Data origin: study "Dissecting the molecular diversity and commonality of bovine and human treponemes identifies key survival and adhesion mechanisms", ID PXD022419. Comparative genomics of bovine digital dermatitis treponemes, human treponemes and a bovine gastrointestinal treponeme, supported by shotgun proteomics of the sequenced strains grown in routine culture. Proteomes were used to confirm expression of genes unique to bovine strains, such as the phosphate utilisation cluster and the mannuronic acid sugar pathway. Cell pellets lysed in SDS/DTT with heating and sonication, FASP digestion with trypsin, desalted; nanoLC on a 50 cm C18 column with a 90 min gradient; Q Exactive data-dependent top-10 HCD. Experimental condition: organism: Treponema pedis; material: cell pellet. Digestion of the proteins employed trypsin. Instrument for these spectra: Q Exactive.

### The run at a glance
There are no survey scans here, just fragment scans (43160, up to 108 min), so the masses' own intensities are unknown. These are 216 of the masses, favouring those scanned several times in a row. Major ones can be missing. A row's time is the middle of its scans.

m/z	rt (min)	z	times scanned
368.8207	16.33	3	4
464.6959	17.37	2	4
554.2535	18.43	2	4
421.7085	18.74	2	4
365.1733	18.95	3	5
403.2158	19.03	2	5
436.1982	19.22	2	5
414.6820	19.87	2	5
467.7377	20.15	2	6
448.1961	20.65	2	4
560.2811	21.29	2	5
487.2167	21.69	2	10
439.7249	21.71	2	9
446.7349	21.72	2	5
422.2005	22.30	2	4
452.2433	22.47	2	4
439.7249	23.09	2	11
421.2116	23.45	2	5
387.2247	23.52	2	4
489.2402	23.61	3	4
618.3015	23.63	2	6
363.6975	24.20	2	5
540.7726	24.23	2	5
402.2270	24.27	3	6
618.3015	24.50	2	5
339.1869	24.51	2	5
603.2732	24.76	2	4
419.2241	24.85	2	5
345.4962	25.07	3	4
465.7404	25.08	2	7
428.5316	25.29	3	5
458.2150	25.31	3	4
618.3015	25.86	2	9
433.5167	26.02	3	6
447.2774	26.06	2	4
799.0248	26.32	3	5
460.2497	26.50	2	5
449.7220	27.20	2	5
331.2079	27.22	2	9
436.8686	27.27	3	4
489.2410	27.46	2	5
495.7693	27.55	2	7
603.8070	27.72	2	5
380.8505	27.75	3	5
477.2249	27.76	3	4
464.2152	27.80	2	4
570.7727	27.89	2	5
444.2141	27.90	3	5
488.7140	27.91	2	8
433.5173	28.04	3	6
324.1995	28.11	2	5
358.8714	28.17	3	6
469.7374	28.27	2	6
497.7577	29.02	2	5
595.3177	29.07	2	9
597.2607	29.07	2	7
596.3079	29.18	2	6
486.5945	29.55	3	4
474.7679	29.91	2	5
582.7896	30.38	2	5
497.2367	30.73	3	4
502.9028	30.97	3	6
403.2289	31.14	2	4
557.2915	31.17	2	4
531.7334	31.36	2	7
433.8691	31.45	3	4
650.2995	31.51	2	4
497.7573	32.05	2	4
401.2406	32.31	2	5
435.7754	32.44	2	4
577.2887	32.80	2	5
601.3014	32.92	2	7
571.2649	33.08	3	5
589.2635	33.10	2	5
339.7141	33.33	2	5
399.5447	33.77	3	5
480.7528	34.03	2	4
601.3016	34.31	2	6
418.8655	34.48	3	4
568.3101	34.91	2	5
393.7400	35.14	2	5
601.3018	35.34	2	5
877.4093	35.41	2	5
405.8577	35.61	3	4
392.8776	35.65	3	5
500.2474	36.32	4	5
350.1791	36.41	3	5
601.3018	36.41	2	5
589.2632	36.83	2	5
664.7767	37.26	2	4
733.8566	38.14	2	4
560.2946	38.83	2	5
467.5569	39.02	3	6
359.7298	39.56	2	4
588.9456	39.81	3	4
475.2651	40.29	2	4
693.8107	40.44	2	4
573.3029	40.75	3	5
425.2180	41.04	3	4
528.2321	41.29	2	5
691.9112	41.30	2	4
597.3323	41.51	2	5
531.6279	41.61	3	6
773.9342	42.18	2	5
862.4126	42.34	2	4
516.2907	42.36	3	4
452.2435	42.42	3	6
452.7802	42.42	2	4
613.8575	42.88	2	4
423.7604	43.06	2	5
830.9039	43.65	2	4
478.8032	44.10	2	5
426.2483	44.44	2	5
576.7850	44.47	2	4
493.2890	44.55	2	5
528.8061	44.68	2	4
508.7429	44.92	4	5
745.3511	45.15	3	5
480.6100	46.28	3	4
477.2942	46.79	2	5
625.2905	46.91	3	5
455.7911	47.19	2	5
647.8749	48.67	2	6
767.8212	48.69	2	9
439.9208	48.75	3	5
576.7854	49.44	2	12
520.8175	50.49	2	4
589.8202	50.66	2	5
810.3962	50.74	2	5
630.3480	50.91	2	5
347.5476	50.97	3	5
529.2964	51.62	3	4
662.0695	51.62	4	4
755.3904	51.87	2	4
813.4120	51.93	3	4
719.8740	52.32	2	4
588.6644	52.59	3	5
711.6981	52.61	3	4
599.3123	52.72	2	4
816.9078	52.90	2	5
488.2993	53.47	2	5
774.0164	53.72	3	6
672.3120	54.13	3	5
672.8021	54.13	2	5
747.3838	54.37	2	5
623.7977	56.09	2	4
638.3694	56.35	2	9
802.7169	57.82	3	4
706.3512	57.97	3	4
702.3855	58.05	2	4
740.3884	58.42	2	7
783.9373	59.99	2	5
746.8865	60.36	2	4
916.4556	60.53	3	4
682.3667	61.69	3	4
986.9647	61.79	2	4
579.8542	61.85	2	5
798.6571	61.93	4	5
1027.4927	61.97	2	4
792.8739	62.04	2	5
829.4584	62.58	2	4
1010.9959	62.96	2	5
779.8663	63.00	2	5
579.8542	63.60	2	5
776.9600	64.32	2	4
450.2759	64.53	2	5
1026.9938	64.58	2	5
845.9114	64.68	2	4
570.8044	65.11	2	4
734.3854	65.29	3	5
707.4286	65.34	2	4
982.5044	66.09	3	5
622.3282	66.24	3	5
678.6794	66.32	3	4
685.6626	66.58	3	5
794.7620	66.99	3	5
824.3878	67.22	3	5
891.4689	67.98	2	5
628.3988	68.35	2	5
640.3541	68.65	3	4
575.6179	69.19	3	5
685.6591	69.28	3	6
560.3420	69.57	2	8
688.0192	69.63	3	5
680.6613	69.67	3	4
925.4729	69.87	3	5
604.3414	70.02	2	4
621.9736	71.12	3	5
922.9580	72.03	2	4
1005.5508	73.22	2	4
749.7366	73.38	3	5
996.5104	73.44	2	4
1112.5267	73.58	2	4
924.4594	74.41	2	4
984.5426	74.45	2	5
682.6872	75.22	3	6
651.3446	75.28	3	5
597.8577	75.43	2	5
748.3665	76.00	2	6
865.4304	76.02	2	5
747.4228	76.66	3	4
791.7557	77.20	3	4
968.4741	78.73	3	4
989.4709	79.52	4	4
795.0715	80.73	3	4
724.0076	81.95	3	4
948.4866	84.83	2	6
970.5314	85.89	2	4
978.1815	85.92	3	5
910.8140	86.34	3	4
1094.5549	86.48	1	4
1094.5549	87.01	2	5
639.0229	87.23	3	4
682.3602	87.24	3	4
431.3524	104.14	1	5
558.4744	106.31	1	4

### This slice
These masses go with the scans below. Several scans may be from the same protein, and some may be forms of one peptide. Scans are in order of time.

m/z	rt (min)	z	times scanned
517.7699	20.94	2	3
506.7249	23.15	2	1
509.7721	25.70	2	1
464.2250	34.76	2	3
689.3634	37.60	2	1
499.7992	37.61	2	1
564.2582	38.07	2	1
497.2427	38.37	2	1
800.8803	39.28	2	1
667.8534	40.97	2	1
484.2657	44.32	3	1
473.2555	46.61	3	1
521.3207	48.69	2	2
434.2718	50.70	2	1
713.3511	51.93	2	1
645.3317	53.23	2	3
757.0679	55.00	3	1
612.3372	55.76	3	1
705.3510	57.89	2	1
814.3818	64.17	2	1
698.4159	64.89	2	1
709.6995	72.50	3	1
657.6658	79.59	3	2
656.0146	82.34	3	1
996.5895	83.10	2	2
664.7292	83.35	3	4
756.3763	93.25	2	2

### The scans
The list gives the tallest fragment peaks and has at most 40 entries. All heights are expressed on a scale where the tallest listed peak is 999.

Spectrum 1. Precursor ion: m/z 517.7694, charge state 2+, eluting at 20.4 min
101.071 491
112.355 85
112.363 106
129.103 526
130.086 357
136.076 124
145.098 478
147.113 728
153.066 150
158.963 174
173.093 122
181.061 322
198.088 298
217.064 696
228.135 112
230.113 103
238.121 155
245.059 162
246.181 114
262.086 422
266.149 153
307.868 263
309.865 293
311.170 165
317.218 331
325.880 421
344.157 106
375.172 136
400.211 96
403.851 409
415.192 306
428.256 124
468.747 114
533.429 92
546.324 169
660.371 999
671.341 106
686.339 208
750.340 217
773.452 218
Leading candidate: M(ox)NINTQAVK, almost certain, 99%
What each peak is:
| m/z | ion |
|---|---|
| 147.113 | y1+ +K |
| 246.181 | y2+ +V |
| 317.218 | y3+ +A |
| 546.324 | y5+ +TQ |
| 660.371 | y6+ +N |
| 773.452 | y7+ +I |
| 262.086 | b2+ +M(ox)N |
| 375.172 | b3+ +I |
| 129.103 | y1-H2O+ |
| 130.086 | y1-NH3+ |
| 198.088 | b2-CH4SO+ |
| 245.059 | b2-NH3+ |
| 311.170 | b3-CH4SO+ |
| 344.157 | int NTQ |
| 415.192 | int NTQA |
| 101.071 | immonium Q |

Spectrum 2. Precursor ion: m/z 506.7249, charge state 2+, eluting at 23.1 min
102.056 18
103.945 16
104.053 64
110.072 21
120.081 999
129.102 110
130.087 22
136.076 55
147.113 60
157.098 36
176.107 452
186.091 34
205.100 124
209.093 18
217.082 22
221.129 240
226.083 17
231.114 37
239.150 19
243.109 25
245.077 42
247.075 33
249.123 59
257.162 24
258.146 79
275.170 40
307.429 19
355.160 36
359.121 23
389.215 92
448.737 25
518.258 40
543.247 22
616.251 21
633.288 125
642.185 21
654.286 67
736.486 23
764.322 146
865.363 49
Leading candidate: FTMDENQK, almost certain, 99%
What each peak is:
| m/z | ion |
|---|---|
| 147.113 | y1+ +K |
| 275.170 | y2+ +Q |
| 389.215 | y3+ +N |
| 518.258 | y4+ +E |
| 633.288 | y5+ +D |
| 764.322 | y6+ +M |
| 865.363 | y7+ +T |
| 249.123 | b2+ +FT |
| 129.102 | y1-H2O+ |
| 130.087 | y1-NH3+ |
| 257.162 | y2-H2O+ |
| 258.146 | y2-NH3+ |
| 616.251 | y5-NH3+ |
| 231.114 | b2-H2O+ |
| 221.129 | a2+ |
| 217.082 | int DE-CO |
| 243.109 | int NQ |
| 245.077 | int DE |
| 247.075 | int MD |
| 359.121 | int DEN |
| 102.056 | immonium E |
| 104.053 | immonium M |
| 120.081 | immonium F |

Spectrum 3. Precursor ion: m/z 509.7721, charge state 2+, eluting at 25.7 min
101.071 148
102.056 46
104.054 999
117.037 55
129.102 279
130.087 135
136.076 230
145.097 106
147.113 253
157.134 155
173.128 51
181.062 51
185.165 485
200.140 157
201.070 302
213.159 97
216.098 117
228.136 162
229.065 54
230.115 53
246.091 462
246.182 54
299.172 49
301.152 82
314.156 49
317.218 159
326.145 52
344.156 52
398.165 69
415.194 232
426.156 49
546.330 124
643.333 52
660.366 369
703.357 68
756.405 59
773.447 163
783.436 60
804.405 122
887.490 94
Against scan 1, the neutral mass is about 15.99 Da lighter. The peaks in common include scan 1's y1+, y2+, y3+, y5+, y6+ and y7+. Shifted by that mass: that scan's b2+ to 246.091.
Leading candidate: MNINTQAVK, almost certain, 99%
What each peak is:
| m/z | ion |
|---|---|
| 147.113 | y1+ +K |
| 246.182 | y2+ +V |
| 317.218 | y3+ +A |
| 546.330 | y5+ +TQ |
| 660.366 | y6+ +N |
| 773.447 | y7+ +I |
| 887.490 | y8+ +N |
| 246.091 | b2+ +MN |
| 129.102 | y1-H2O+ |
| 130.087 | y1-NH3+ |
| 643.333 | y6-NH3+ |
| 229.065 | b2-NH3+ |
| 200.140 | int NI-CO |
| 216.098 | int NT |
| 228.136 | int NI |
| 230.115 | int TQ |
| 299.172 | int QAV |
| 301.152 | int TQA |
| 326.145 | int NTQ-H2O |
| 344.156 | int NTQ |
| 415.194 | int NTQA |
| 101.071 | immonium Q |
| 104.054 | immonium M |

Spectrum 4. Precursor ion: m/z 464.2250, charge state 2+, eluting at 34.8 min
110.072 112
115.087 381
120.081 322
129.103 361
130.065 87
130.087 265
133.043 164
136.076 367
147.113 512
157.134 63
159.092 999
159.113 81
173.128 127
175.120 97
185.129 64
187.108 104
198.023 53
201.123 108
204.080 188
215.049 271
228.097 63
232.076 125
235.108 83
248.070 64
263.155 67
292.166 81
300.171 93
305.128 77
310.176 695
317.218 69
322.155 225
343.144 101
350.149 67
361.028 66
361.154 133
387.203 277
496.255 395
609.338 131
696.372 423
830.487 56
Leading candidate: AC(cam)SLWYK, almost certain, 99%
What each peak is:
| m/z | ion |
|---|---|
| 147.113 | y1+ +K |
| 310.176 | y2+ +Y |
| 496.255 | y3+ +W |
| 609.338 | y4+ +L |
| 696.372 | y5+ +S |
| 232.076 | b2+ +AC(cam) |
| 129.103 | y1-H2O+ |
| 130.087 | y1-NH3+ |
| 292.166 | y2-H2O+ |
| 204.080 | a2+ |
| 173.128 | int SL-CO |
| 201.123 | int SL |
| 248.070 | int C(cam)S |
| 300.171 | int LW |
| 322.155 | int WY-CO |
| 343.144 | int C(cam)SL-H2O |
| 350.149 | int WY |
| 361.154 | int C(cam)SL |
| 387.203 | int SLW |
| 133.043 | immonium C(cam) |
| 136.076 | immonium Y |
| 159.092 | immonium W |

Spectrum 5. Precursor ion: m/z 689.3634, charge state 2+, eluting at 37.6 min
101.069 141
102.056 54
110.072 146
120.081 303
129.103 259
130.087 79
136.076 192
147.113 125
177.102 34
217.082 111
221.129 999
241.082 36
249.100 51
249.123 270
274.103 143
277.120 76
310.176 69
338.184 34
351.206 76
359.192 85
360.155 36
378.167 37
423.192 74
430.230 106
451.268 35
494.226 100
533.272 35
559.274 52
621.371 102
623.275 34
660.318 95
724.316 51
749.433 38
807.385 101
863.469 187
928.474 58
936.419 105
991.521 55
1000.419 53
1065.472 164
Leading candidate: TDGLQNQGIIYR, almost certain, 99%
What each peak is:
| m/z | ion |
|---|---|
| 338.184 | y2+ +YR |
| 451.268 | y3+ +I |
| 621.371 | y5+ +GI |
| 749.433 | y6+ +Q |
| 863.469 | y7+ +N |
| 991.521 | y8+ +Q |
| 217.082 | b2+ +TD |
| 274.103 | b3+ +G |
| 136.076 | immonium Y |
Likely interfering peptide: TFEEFTEAM(ox)EK [z=2] - y1+ 147.113, b2+ 249.123, b3+ 378.167, y3+ 423.192, y4+ 494.226, y5+ 623.275, y6+ 724.316

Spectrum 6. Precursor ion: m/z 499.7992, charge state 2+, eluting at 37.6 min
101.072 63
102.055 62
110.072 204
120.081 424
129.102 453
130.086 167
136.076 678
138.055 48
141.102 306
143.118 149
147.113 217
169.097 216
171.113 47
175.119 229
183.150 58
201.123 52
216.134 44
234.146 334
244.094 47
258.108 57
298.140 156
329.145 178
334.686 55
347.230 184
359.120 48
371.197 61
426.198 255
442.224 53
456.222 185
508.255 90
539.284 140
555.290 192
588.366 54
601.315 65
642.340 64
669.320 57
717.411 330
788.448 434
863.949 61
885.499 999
Leading candidate: IPAEQILSK, almost certain, 99%
What each peak is:
| m/z | ion |
|---|---|
| 147.113 | y1+ +K |
| 234.146 | y2+ +S |
| 347.230 | y3+ +L |
| 588.366 | y5+ +QI |
| 717.411 | y6+ +E |
| 788.448 | y7+ +A |
| 885.499 | y8+ +P |
| 539.284 | b5+ |
| 129.102 | y1-H2O+ |
| 130.086 | y1-NH3+ |
| 216.134 | y2-H2O+ |
| 183.150 | a2+ |
| 298.140 | int PAE |
| 329.145 | int AEQ |
| 426.198 | int PAEQ |
| 101.072 | immonium Q |
| 102.055 | immonium E |

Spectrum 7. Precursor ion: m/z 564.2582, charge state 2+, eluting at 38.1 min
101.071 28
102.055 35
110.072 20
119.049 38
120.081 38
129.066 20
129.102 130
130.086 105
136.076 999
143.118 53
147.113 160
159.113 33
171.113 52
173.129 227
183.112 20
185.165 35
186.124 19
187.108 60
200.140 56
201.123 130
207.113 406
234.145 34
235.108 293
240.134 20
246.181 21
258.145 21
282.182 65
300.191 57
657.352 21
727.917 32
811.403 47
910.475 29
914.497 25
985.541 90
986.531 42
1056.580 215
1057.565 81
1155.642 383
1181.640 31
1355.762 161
Leading candidate: AGEYYYFSK, about even, 40%; alternatively something else, about even, 60%
What each peak is:
| m/z | ion |
|---|---|
| 147.113 | y1+ +K |
| 234.145 | y2+ +S |
| 129.066 | b2+ +AG |
| 129.102 | y1-H2O+ |
| 130.086 | y1-NH3+ |
| 101.071 | a2+ |
| 102.055 | immonium E |
| 120.081 | immonium F |
| 136.076 | immonium Y |
Likely interfering peptide: YAVSIVAATRPAENVK [z=3] - b2+ 235.108, y2+ 246.181, y6+ 657.352, y9+ 985.541, y10+ 1056.580, y11+ 1155.642, y13+ 1355.762

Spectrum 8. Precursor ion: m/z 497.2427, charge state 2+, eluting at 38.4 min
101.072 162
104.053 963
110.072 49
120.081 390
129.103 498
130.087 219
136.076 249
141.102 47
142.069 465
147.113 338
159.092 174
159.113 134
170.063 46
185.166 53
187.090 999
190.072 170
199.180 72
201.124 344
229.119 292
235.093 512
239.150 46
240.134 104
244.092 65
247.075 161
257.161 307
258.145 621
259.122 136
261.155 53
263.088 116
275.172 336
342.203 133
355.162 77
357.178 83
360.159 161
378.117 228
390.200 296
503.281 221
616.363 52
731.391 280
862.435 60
Leading candidate: MMDIIDQK, almost certain, 99%
What each peak is:
| m/z | ion |
|---|---|
| 147.113 | y1+ +K |
| 275.172 | y2+ +Q |
| 390.200 | y3+ +D |
| 503.281 | y4+ +I |
| 616.363 | y5+ +I |
| 731.391 | y6+ +D |
| 862.435 | y7+ +M |
| 263.088 | b2+ +MM |
| 378.117 | b3+ +D |
| 129.103 | y1-H2O+ |
| 130.087 | y1-NH3+ |
| 257.161 | y2-H2O+ |
| 258.145 | y2-NH3+ |
| 235.093 | a2+ |
| 201.124 | int DI-CO |
| 229.119 | int DI |
| 244.092 | int DQ |
| 247.075 | int MD |
| 342.203 | int DII |
| 357.178 | int IDQ |
| 360.159 | int MDI |
| 101.072 | immonium Q |
| 104.053 | immonium M |

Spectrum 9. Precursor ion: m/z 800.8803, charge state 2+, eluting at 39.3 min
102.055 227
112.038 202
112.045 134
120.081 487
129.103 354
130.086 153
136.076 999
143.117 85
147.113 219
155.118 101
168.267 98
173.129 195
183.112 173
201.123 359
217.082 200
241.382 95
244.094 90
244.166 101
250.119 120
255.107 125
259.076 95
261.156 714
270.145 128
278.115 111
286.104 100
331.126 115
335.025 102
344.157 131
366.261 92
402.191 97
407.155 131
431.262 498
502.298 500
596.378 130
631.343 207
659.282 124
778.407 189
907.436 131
Leading candidate: ISSENYEFEAGINK, almost certain, 99%
What each peak is:
| m/z | ion |
|---|---|
| 147.113 | y1+ +K |
| 261.156 | y2+ +N |
| 431.262 | y4+ +GI |
| 502.298 | y5+ +A |
| 631.343 | y6+ +E |
| 778.407 | y7+ +F |
| 201.123 | b2+ +IS |
| 129.103 | y1-H2O+ |
| 130.086 | y1-NH3+ |
| 183.112 | b2-H2O+ |
| 270.145 | b3-H2O+ |
| 173.129 | a2+ |
| 217.082 | int SE |
| 244.094 | int EN |
| 250.119 | int NY-CO |
| 278.115 | int NY |
| 331.126 | int SEN |
| 407.155 | int ENY |
| 102.055 | immonium E |
| 120.081 | immonium F |
| 136.076 | immonium Y |

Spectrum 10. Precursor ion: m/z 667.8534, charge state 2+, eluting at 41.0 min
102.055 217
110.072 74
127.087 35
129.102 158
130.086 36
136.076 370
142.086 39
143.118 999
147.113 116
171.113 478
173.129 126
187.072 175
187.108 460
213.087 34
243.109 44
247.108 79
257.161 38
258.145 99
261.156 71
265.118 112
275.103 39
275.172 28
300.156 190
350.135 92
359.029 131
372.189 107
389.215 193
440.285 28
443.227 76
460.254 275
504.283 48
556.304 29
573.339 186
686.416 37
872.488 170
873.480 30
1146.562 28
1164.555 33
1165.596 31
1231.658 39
Leading candidate: GIEYGEIIANQK, almost certain, 99%
What each peak is:
| m/z | ion |
|---|---|
| 147.113 | y1+ +K |
| 275.172 | y2+ +Q |
| 389.215 | y3+ +N |
| 460.254 | y4+ +A |
| 573.339 | y5+ +I |
| 686.416 | y6+ +I |
| 872.488 | y8+ +GE |
| 171.113 | b2+ +GI |
| 300.156 | b3+ +E |
| 129.102 | y1-H2O+ |
| 130.086 | y1-NH3+ |
| 257.161 | y2-H2O+ |
| 258.145 | y2-NH3+ |
| 372.189 | y3-NH3+ |
| 443.227 | y4-NH3+ |
| 556.304 | y5-NH3+ |
| 143.118 | a2+ |
| 187.072 | int GE |
| 243.109 | int NQ |
| 350.135 | int EYG |
| 102.055 | immonium E |
| 136.076 | immonium Y |

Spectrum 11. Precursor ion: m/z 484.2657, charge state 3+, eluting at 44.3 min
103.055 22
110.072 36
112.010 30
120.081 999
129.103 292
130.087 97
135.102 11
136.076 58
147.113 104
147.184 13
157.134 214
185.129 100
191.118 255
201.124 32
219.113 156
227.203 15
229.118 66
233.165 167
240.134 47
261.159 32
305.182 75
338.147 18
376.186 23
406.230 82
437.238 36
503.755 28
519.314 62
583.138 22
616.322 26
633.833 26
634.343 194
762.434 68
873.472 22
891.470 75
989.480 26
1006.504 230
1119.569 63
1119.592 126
Leading candidate: IAFLDEKDLTGTK, almost certain, 99%
What each peak is:
| m/z | ion |
|---|---|
| 147.113 | y1+ +K |
| 305.182 | y3+ +GT |
| 406.230 | y4+ +T |
| 519.314 | y5+ +L |
| 634.343 | y6+ +D |
| 762.434 | y7+ +K |
| 891.470 | y8+ +E |
| 1006.504 | y9+ +D |
| 503.755 | y9++ |
| 1119.592 | y10+ +L |
| 633.833 | y11++ +F |
| 185.129 | b2+ +IA |
| 129.103 | y1-H2O+ |
| 130.087 | y1-NH3+ |
| 873.472 | y8-H2O+ |
| 437.238 | y8-H2O++ |
| 989.480 | y9-NH3+ |
| 157.134 | a2+ |
| 191.118 | int AF-CO |
| 201.124 | int LD-CO |
| 219.113 | int AF |
| 229.118 | int LD |
| 233.165 | int FL-CO |
| 261.159 | int FL |
| 376.186 | int FLD |
| 120.081 | immonium F |

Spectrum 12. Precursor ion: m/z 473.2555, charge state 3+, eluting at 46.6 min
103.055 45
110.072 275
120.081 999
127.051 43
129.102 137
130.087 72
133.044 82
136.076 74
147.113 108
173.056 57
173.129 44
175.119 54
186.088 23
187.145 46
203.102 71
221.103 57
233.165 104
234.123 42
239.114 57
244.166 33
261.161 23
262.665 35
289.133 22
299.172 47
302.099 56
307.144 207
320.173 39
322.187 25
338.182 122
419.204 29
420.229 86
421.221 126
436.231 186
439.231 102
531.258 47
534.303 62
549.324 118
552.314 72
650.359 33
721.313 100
Leading candidate: KFIYDTTINFR, almost certain, 99%
What each peak is:
| m/z | ion |
|---|---|
| 175.119 | y1+ +R |
| 322.187 | y2+ +F |
| 436.231 | y3+ +N |
| 549.324 | y4+ +I |
| 650.359 | y5+ +T |
| 552.314 | b4+ |
| 419.204 | y3-NH3+ |
| 534.303 | b4-H2O+ |
| 203.102 | int TT |
| 233.165 | int FI-CO |
| 261.161 | int FI |
| 120.081 | immonium F |
| 136.076 | immonium Y |

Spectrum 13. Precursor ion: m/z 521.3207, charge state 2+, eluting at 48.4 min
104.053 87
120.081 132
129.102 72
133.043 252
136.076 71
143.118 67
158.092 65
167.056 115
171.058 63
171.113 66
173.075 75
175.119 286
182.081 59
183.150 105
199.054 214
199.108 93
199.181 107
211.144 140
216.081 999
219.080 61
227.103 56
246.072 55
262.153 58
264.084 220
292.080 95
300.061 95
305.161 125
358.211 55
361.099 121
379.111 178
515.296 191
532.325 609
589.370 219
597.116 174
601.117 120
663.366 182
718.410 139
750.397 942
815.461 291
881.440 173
Leading candidate: LLPETLLSR, almost certain, 99%
What each peak is:
| m/z | ion |
|---|---|
| 175.119 | y1+ +R |
| 262.153 | y2+ +S |
| 589.370 | y5+ +TLL |
| 718.410 | y6+ +E |
| 815.461 | y7+ +P |
| 158.092 | y1-NH3+ |
| 358.211 | y3-NH3+ |
| 199.181 | a2+ |
Likely interfering peptide: C(cam)MSMPLFR [z=2] - b2+ 292.080, b3+ 379.111, y4+ 532.325, y5+ 663.366, y6+ 750.397, y7+ 881.440

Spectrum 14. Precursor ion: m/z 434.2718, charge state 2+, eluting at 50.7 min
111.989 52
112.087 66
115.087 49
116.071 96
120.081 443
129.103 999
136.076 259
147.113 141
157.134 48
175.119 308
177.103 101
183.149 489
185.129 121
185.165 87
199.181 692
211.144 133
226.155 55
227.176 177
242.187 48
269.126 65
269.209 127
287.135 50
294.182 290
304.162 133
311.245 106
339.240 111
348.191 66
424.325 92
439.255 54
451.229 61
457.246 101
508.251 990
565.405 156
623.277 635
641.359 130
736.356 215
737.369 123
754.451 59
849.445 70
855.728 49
Leading candidate: ILALYFK, almost certain, 99%
What each peak is:
| m/z | ion |
|---|---|
| 147.113 | y1+ +K |
| 294.182 | y2+ +F |
| 457.246 | y3+ +Y |
| 754.451 | y6+ +LAL |
| 227.176 | b2+ +IL |
| 129.103 | y1-H2O+ |
| 199.181 | a2+ |
| 348.191 | int ALY |
| 120.081 | immonium F |
| 136.076 | immonium Y |

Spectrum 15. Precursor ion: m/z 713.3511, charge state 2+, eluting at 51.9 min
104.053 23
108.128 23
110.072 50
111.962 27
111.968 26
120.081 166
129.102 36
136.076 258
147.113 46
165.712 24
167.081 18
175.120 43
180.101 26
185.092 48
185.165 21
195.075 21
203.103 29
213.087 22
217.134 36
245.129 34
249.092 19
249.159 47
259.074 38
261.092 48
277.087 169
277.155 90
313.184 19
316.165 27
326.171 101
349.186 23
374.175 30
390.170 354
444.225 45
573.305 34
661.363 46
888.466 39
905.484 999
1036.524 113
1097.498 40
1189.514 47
Leading candidate: M(ox)ELMPFAQISSR, almost certain, 99%
What each peak is:
| m/z | ion |
|---|---|
| 175.120 | y1+ +R |
| 349.186 | y3+ +SS |
| 661.363 | y6+ +AQI |
| 905.484 | y8+ +PF |
| 1036.524 | y9+ +M |
| 277.087 | b2+ +M(ox)E |
| 390.170 | b3+ +L |
| 573.305 | y5-NH3+ |
| 888.466 | y8-NH3+ |
| 213.087 | b2-CH4SO+ |
| 259.074 | b2-H2O+ |
| 326.171 | b3-CH4SO+ |
| 249.092 | a2+ |
| 217.134 | int PF-CO |
| 245.129 | int PF |
| 316.165 | int PFA |
| 374.175 | int ELM |
| 444.225 | int PFAQ |
| 104.053 | immonium M |
| 120.081 | immonium F |

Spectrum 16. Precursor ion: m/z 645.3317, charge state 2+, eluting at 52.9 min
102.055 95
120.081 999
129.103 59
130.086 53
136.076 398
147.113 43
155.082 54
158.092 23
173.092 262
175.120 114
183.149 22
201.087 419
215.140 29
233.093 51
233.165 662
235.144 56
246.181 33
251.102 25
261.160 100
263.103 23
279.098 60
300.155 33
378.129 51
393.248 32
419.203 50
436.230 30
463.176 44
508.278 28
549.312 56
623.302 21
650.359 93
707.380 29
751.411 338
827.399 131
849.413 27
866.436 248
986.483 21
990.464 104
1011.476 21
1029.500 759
Relative to scan 12, this peptide measures about 128.10 Da lighter. The peaks in common include that scan's y1+, y3+, y4+ and y5+.
Leading candidate: FIYDTTINFR, almost certain, 99%
What each peak is:
| m/z | ion |
|---|---|
| 175.120 | y1+ +R |
| 436.230 | y3+ +NF |
| 549.312 | y4+ +I |
| 650.359 | y5+ +T |
| 751.411 | y6+ +T |
| 866.436 | y7+ +D |
| 1029.500 | y8+ +Y |
| 261.160 | b2+ +FI |
| 158.092 | y1-NH3+ |
| 419.203 | y3-NH3+ |
| 849.413 | y7-NH3+ |
| 233.165 | a2+ |
| 215.140 | int TI |
| 251.102 | int YD-CO |
| 279.098 | int YD |
| 120.081 | immonium F |
| 136.076 | immonium Y |
Likely interfering peptide: AEVYGFDDFVK [z=2] - y1+ 147.113, b2+ 201.087, y2+ 246.181, b3+ 300.155, y3+ 393.248, y4+ 508.278, y5+ 623.302, y7+ 827.399

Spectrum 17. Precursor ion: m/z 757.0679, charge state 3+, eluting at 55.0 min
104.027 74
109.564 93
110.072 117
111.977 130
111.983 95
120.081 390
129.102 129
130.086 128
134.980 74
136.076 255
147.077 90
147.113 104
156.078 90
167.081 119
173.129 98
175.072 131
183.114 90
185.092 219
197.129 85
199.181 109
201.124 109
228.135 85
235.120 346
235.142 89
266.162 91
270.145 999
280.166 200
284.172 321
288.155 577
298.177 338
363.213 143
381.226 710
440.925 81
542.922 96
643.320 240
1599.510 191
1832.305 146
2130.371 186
Leading candidate: SSIIPSLLNAEASSANAVYPHK, about even, 60%; alternatively something else, about even, 40%
What each peak is:
| m/z | ion |
|---|---|
| 147.113 | y1+ +K |
| 284.172 | y2+ +H |
| 381.226 | y3+ +P |
| 175.072 | b2+ +SS |
| 288.155 | b3+ +I |
| 129.102 | y1-H2O+ |
| 130.086 | y1-NH3+ |
| 266.162 | y2-H2O+ |
| 363.213 | y3-H2O+ |
| 270.145 | b3-H2O+ |
| 147.077 | a2+ |
| 167.081 | int PS-H2O |
| 173.129 | int SI-CO |
| 183.114 | int SI-H2O |
| 185.092 | int PS |
| 201.124 | int SI |
| 228.135 | int LN |
| 235.120 | int PH |
| 280.166 | int IPS-H2O |
| 298.177 | int IPS |
| 110.072 | immonium H |
| 136.076 | immonium Y |

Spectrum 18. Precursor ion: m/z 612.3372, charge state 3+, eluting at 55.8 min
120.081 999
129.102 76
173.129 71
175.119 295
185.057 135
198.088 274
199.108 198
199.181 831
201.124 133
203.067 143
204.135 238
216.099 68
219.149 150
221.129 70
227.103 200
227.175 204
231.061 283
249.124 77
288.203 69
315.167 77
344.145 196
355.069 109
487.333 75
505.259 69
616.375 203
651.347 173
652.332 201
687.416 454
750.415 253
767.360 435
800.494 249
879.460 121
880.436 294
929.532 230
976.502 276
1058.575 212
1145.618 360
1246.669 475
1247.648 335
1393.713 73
Leading candidate: LLGSAFTSEEIAEALKR, almost certain, 99%
What each peak is:
| m/z | ion |
|---|---|
| 175.119 | y1+ +R |
| 487.333 | y4+ +ALK |
| 616.375 | y5+ +E |
| 687.416 | y6+ +A |
| 800.494 | y7+ +I |
| 929.532 | y8+ +E |
| 1058.575 | y9+ +E |
| 1145.618 | y10+ +S |
| 1246.669 | y11+ +T |
| 1393.713 | y12+ +F |
| 227.175 | b2+ +LL |
| 199.181 | a2+ |
| 198.088 | int GSA-H2O |
| 216.099 | int GSA |
| 221.129 | int FT-CO |
| 249.124 | int FT |
| 120.081 | immonium F |
Likely interfering peptide: DDLLDFTAEGK [z=2] - y2+ 204.135, b2+ 231.061, b3+ 344.145, y5+ 505.259, y6+ 652.332, y7+ 767.360, y8+ 880.436

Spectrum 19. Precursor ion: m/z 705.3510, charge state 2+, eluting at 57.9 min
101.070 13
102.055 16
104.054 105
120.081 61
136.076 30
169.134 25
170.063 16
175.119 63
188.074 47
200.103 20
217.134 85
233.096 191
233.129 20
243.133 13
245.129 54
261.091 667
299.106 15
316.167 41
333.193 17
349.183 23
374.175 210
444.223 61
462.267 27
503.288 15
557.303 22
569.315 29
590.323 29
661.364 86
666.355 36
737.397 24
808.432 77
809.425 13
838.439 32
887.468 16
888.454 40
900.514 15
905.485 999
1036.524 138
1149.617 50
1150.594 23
Compared with scan 15, this peptide measures about 16.00 Da lighter. Shared peaks include scan 15's y1+, y3+, y6+, y8+ and y9+. Shifted by that mass: that scan's b2+ to 261.091, b3+ to 374.175.
Leading candidate: MELMPFAQISSR, almost certain, 99%
What each peak is:
| m/z | ion |
|---|---|
| 175.119 | y1+ +R |
| 349.183 | y3+ +SS |
| 462.267 | y4+ +I |
| 590.323 | y5+ +Q |
| 661.364 | y6+ +A |
| 808.432 | y7+ +F |
| 905.485 | y8+ +P |
| 1036.524 | y9+ +M |
| 1149.617 | y10+ +L |
| 261.091 | b2+ +ME |
| 374.175 | b3+ +L |
| 887.468 | y8-H2O+ |
| 888.454 | y8-NH3+ |
| 233.096 | a2+ |
| 200.103 | int AQ |
| 217.134 | int PF-CO |
| 243.133 | int EL |
| 245.129 | int PF |
| 316.167 | int PFA |
| 444.223 | int PFAQ |
| 101.070 | immonium Q |
| 102.055 | immonium E |
| 104.054 | immonium M |
| 120.081 | immonium F |

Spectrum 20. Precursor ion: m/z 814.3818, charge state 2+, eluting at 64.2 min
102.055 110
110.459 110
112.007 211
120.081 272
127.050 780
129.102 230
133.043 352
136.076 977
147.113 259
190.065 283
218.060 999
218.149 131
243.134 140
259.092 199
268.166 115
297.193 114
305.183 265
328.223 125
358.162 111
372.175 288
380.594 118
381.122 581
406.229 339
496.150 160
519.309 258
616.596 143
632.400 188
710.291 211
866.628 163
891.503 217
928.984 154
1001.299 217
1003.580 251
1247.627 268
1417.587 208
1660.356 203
Leading candidate: C(cam)GYDELEEILTSAK, almost certain, 99%
What each peak is:
| m/z | ion |
|---|---|
| 147.113 | y1+ +K |
| 218.149 | y2+ +A |
| 305.183 | y3+ +S |
| 406.229 | y4+ +T |
| 519.309 | y5+ +L |
| 632.400 | y6+ +I |
| 1003.580 | y9+ +LEE |
| 1247.627 | y11+ +DE |
| 218.060 | b2+ +C(cam)G |
| 381.122 | b3+ +Y |
| 496.150 | b4+ +D |
| 129.102 | y1-H2O+ |
| 133.043 | a1+ |
| 190.065 | a2+ |
| 243.134 | int EL |
| 259.092 | int EE |
| 328.223 | int ILT |
| 358.162 | int DEL |
| 372.175 | int ELE |
| 102.055 | immonium E |
| 136.076 | immonium Y |

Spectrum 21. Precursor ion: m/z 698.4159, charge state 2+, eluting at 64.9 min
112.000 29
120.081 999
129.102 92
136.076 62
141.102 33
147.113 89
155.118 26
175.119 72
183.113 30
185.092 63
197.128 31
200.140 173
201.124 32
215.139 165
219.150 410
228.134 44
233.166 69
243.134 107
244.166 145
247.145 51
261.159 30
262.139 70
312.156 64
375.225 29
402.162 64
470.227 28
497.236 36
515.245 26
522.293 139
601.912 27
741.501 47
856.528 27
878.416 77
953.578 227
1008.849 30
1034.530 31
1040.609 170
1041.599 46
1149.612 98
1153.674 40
Leading candidate: ELISPDVLILGAR, almost certain, 99%
What each peak is:
| m/z | ion |
|---|---|
| 175.119 | y1+ +R |
| 741.501 | y7+ |
| 856.528 | y8+ +D |
| 953.578 | y9+ +P |
| 1040.609 | y10+ +S |
| 243.134 | b2+ +EL |
| 522.293 | b5-H2O+ |
| 215.139 | a2+ |
| 312.156 | int PDV |

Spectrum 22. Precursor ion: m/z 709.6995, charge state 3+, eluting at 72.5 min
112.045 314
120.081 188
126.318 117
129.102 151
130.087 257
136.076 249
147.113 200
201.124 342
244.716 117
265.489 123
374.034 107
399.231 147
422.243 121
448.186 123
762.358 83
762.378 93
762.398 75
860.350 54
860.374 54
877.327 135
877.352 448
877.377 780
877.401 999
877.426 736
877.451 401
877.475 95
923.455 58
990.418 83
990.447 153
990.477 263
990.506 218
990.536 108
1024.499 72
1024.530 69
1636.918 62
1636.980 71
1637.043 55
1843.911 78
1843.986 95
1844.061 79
Leading candidate: RIEYAEDLITDIQC(cam)FIK, highly likely, 90%
What each peak is:
| m/z | ion |
|---|---|
| 147.113 | y1+ +K |
| 923.455 | y7+ |
| 1024.499 | y8+ +T |
| 399.231 | b3+ +RIE |
| 762.378 | b6+ +YAE |
| 877.401 | b7+ +D |
| 990.477 | b8+ +L |
| 129.102 | y1-H2O+ |
| 130.087 | y1-NH3+ |
| 860.374 | b7-NH3+ |
| 120.081 | immonium F |
| 136.076 | immonium Y |

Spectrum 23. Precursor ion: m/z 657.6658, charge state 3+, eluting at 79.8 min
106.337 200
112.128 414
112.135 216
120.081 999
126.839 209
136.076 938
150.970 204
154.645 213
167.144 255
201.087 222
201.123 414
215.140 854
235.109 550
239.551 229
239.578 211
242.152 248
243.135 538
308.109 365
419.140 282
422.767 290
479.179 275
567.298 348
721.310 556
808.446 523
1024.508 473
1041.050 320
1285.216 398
Relative to scan 22, the neutral mass is about 156.10 Da lighter. Recurring here: scan 22's y8+. Moved by the same mass: scan 22's b3+ to 243.135 (b2+ here), b7+ to 721.310 (b6+ here).
Leading candidate: IEYAEDLITDIQC(cam)FIK, highly likely, 90%
What each peak is:
| m/z | ion |
|---|---|
| 567.298 | y4+ |
| 808.446 | y6+ +IQ |
| 1024.508 | y8+ +TD |
| 243.135 | b2+ +IE |
| 721.310 | b6+ |
| 215.140 | a2+ |
| 201.087 | int AE |
| 235.109 | int YA |
| 242.152 | int IQ |
| 308.109 | int C(cam)F |
| 479.179 | int YAED |
| 120.081 | immonium F |
| 136.076 | immonium Y |

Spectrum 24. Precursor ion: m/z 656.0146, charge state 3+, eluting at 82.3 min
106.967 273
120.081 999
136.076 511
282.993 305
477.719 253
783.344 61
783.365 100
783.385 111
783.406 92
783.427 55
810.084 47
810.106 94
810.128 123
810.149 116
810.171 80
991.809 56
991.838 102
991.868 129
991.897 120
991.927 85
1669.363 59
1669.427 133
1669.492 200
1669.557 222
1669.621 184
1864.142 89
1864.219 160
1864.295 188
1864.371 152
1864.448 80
Leading candidate: unassigned

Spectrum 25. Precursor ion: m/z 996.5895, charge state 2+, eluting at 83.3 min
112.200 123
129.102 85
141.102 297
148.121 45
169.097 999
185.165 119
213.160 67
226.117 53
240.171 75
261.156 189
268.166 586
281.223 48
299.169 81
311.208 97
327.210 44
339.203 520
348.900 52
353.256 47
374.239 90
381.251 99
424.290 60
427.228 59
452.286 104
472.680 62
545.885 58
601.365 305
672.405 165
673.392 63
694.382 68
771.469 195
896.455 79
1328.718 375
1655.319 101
Leading candidate: LVPAVALGNAMAIVAGGLLNK, highly likely, 90%
What each peak is:
| m/z | ion |
|---|---|
| 261.156 | y2+ +NK |
| 374.239 | y3+ +L |
| 601.365 | y6+ +GGL |
| 672.405 | y7+ +A |
| 771.469 | y8+ +V |
| 1328.718 | y14+ |
| 213.160 | b2+ +LV |
| 381.251 | b4+ +PA |
| 129.102 | y1-H2O+ |
| 185.165 | a2+ |
| 353.256 | a4+ |
| 268.166 | int VPA |
| 299.169 | int AGGL |
| 339.203 | int PAVA |
| 452.286 | int PAVAL |

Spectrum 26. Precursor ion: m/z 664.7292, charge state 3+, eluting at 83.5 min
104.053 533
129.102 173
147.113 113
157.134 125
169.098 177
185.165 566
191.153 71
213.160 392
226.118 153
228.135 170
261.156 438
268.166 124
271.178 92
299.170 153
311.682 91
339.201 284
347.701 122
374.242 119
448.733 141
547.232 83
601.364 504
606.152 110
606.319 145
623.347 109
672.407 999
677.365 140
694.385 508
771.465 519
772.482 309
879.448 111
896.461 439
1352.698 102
The same neutral mass as scan 25, in a different charge state and at about the same time. Shared peaks include scan 25's b2+, y2+, y3+, y6+, y7+ and y8+.
Leading candidate: LVPAVALGNAMAIVAGGLLNK, highly likely, 90%
What each peak is:
| m/z | ion |
|---|---|
| 147.113 | y1+ +K |
| 261.156 | y2+ +N |
| 374.242 | y3+ +L |
| 601.364 | y6+ +GGL |
| 672.407 | y7+ +A |
| 771.465 | y8+ +V |
| 213.160 | b2+ +LV |
| 129.102 | y1-H2O+ |
| 185.165 | a2+ |
| 169.098 | int PA |
| 228.135 | int LN |
| 268.166 | int VPA |
| 299.170 | int AGGL |
| 339.201 | int PAVA |
| 104.053 | immonium M |

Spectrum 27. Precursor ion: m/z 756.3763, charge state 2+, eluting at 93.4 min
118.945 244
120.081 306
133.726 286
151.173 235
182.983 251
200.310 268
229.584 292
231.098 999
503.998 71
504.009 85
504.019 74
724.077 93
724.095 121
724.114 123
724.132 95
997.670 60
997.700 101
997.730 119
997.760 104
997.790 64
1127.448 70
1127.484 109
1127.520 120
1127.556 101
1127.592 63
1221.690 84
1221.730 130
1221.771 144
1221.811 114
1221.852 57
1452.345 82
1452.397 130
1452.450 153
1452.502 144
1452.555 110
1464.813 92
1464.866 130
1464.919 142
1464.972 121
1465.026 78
Leading candidate: unassigned

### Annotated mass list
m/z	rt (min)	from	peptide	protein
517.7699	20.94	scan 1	M(ox)NINTQAVK	Ribosomal subunit interface protein (S5ZPA6)
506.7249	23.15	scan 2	FTMDENQK	Ribosomal subunit interface protein (S5ZPA6)
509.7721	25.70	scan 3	MNINTQAVK	Ribosomal subunit interface protein (S5ZPA6)
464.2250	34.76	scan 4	AC(cam)SLWYK	CCS family citrate carrier protein (S5ZJM0)
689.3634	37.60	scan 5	TDGLQNQGIIYR	prolyl oligopeptidase (S5ZQQ2)
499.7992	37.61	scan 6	IPAEQILSK	CCS family citrate carrier protein (S5ZJM0)
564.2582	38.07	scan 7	AGEYYYFSK (only a guess)	prolyl oligopeptidase (S5ZQQ2), if the peptide is right
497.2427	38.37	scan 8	MMDIIDQK	Ribosomal subunit interface protein (S5ZPA6)
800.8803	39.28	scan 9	ISSENYEFEAGINK	Ribosomal subunit interface protein (S5ZPA6)
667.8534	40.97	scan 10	GIEYGEIIANQK	pheT
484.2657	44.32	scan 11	IAFLDEKDLTGTK	pheT
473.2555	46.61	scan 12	KFIYDTTINFR	Ribosomal subunit interface protein (S5ZPA6)
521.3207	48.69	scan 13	LLPETLLSR	pheT
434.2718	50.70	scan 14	ILALYFK	prolyl oligopeptidase (S5ZQQ2)
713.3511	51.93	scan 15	M(ox)ELMPFAQISSR	CCS family citrate carrier protein (S5ZJM0)
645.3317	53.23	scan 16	FIYDTTINFR	Ribosomal subunit interface protein (S5ZPA6)
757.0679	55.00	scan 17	SSIIPSLLNAEASSANAVYPHK (uncertain)	pheT, if the peptide is right
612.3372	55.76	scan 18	LLGSAFTSEEIAEALKR	pheT
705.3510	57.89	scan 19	MELMPFAQISSR	CCS family citrate carrier protein (S5ZJM0)
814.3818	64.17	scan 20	C(cam)GYDELEEILTSAK	pheT
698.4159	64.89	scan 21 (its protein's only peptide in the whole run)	ELISPDVLILGAR	DNA polymerase III (S6A970) (rests on one peptide)
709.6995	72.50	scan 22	RIEYAEDLITDIQC(cam)FIK	Ribosomal subunit interface protein (S5ZPA6)
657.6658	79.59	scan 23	IEYAEDLITDIQC(cam)FIK	Ribosomal subunit interface protein (S5ZPA6)
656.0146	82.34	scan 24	unassigned	-
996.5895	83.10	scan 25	LVPAVALGNAMAIVAGGLLNK	CCS family citrate carrier protein (S5ZJM0)
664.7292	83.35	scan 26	LVPAVALGNAMAIVAGGLLNK	CCS family citrate carrier protein (S5ZJM0)
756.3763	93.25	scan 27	unassigned	-

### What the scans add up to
- Scans 1, 2, 3, 8, 9, 12, 16, 22 and 23: 8 peptides of Ribosomal subunit interface protein (TPE_1978, S5ZPA6, Treponema pedis). These scans cover residues 14-30, 39-55, 59-69 and 76-97 of its 109 residues.
- Scans 4, 6, 15, 19, 25 and 26: 4 peptides of CCS family citrate carrier protein (TPE_0246, S5ZJM0, Treponema pedis). These scans cover residues 200-229, 320-326 and 413-424 of its 444 residues.
- Scans 5 and 14: 2 peptides of prolyl oligopeptidase (TPE_2515, S5ZQQ2, Treponema pedis). These scans cover residues 110-121 and 363-369 of its 711 residues. Scan 7 may belong here too.
- Scans 10, 11, 13, 18 and 20: 5 peptides of Phenylalanine--tRNA ligase beta subunit (pheT, S6A2U5, Treponema pedis). These scans cover residues 19-32, 199-210, 311-327, 386-394 and 474-486 of its 580 residues. Scan 17 may belong here too.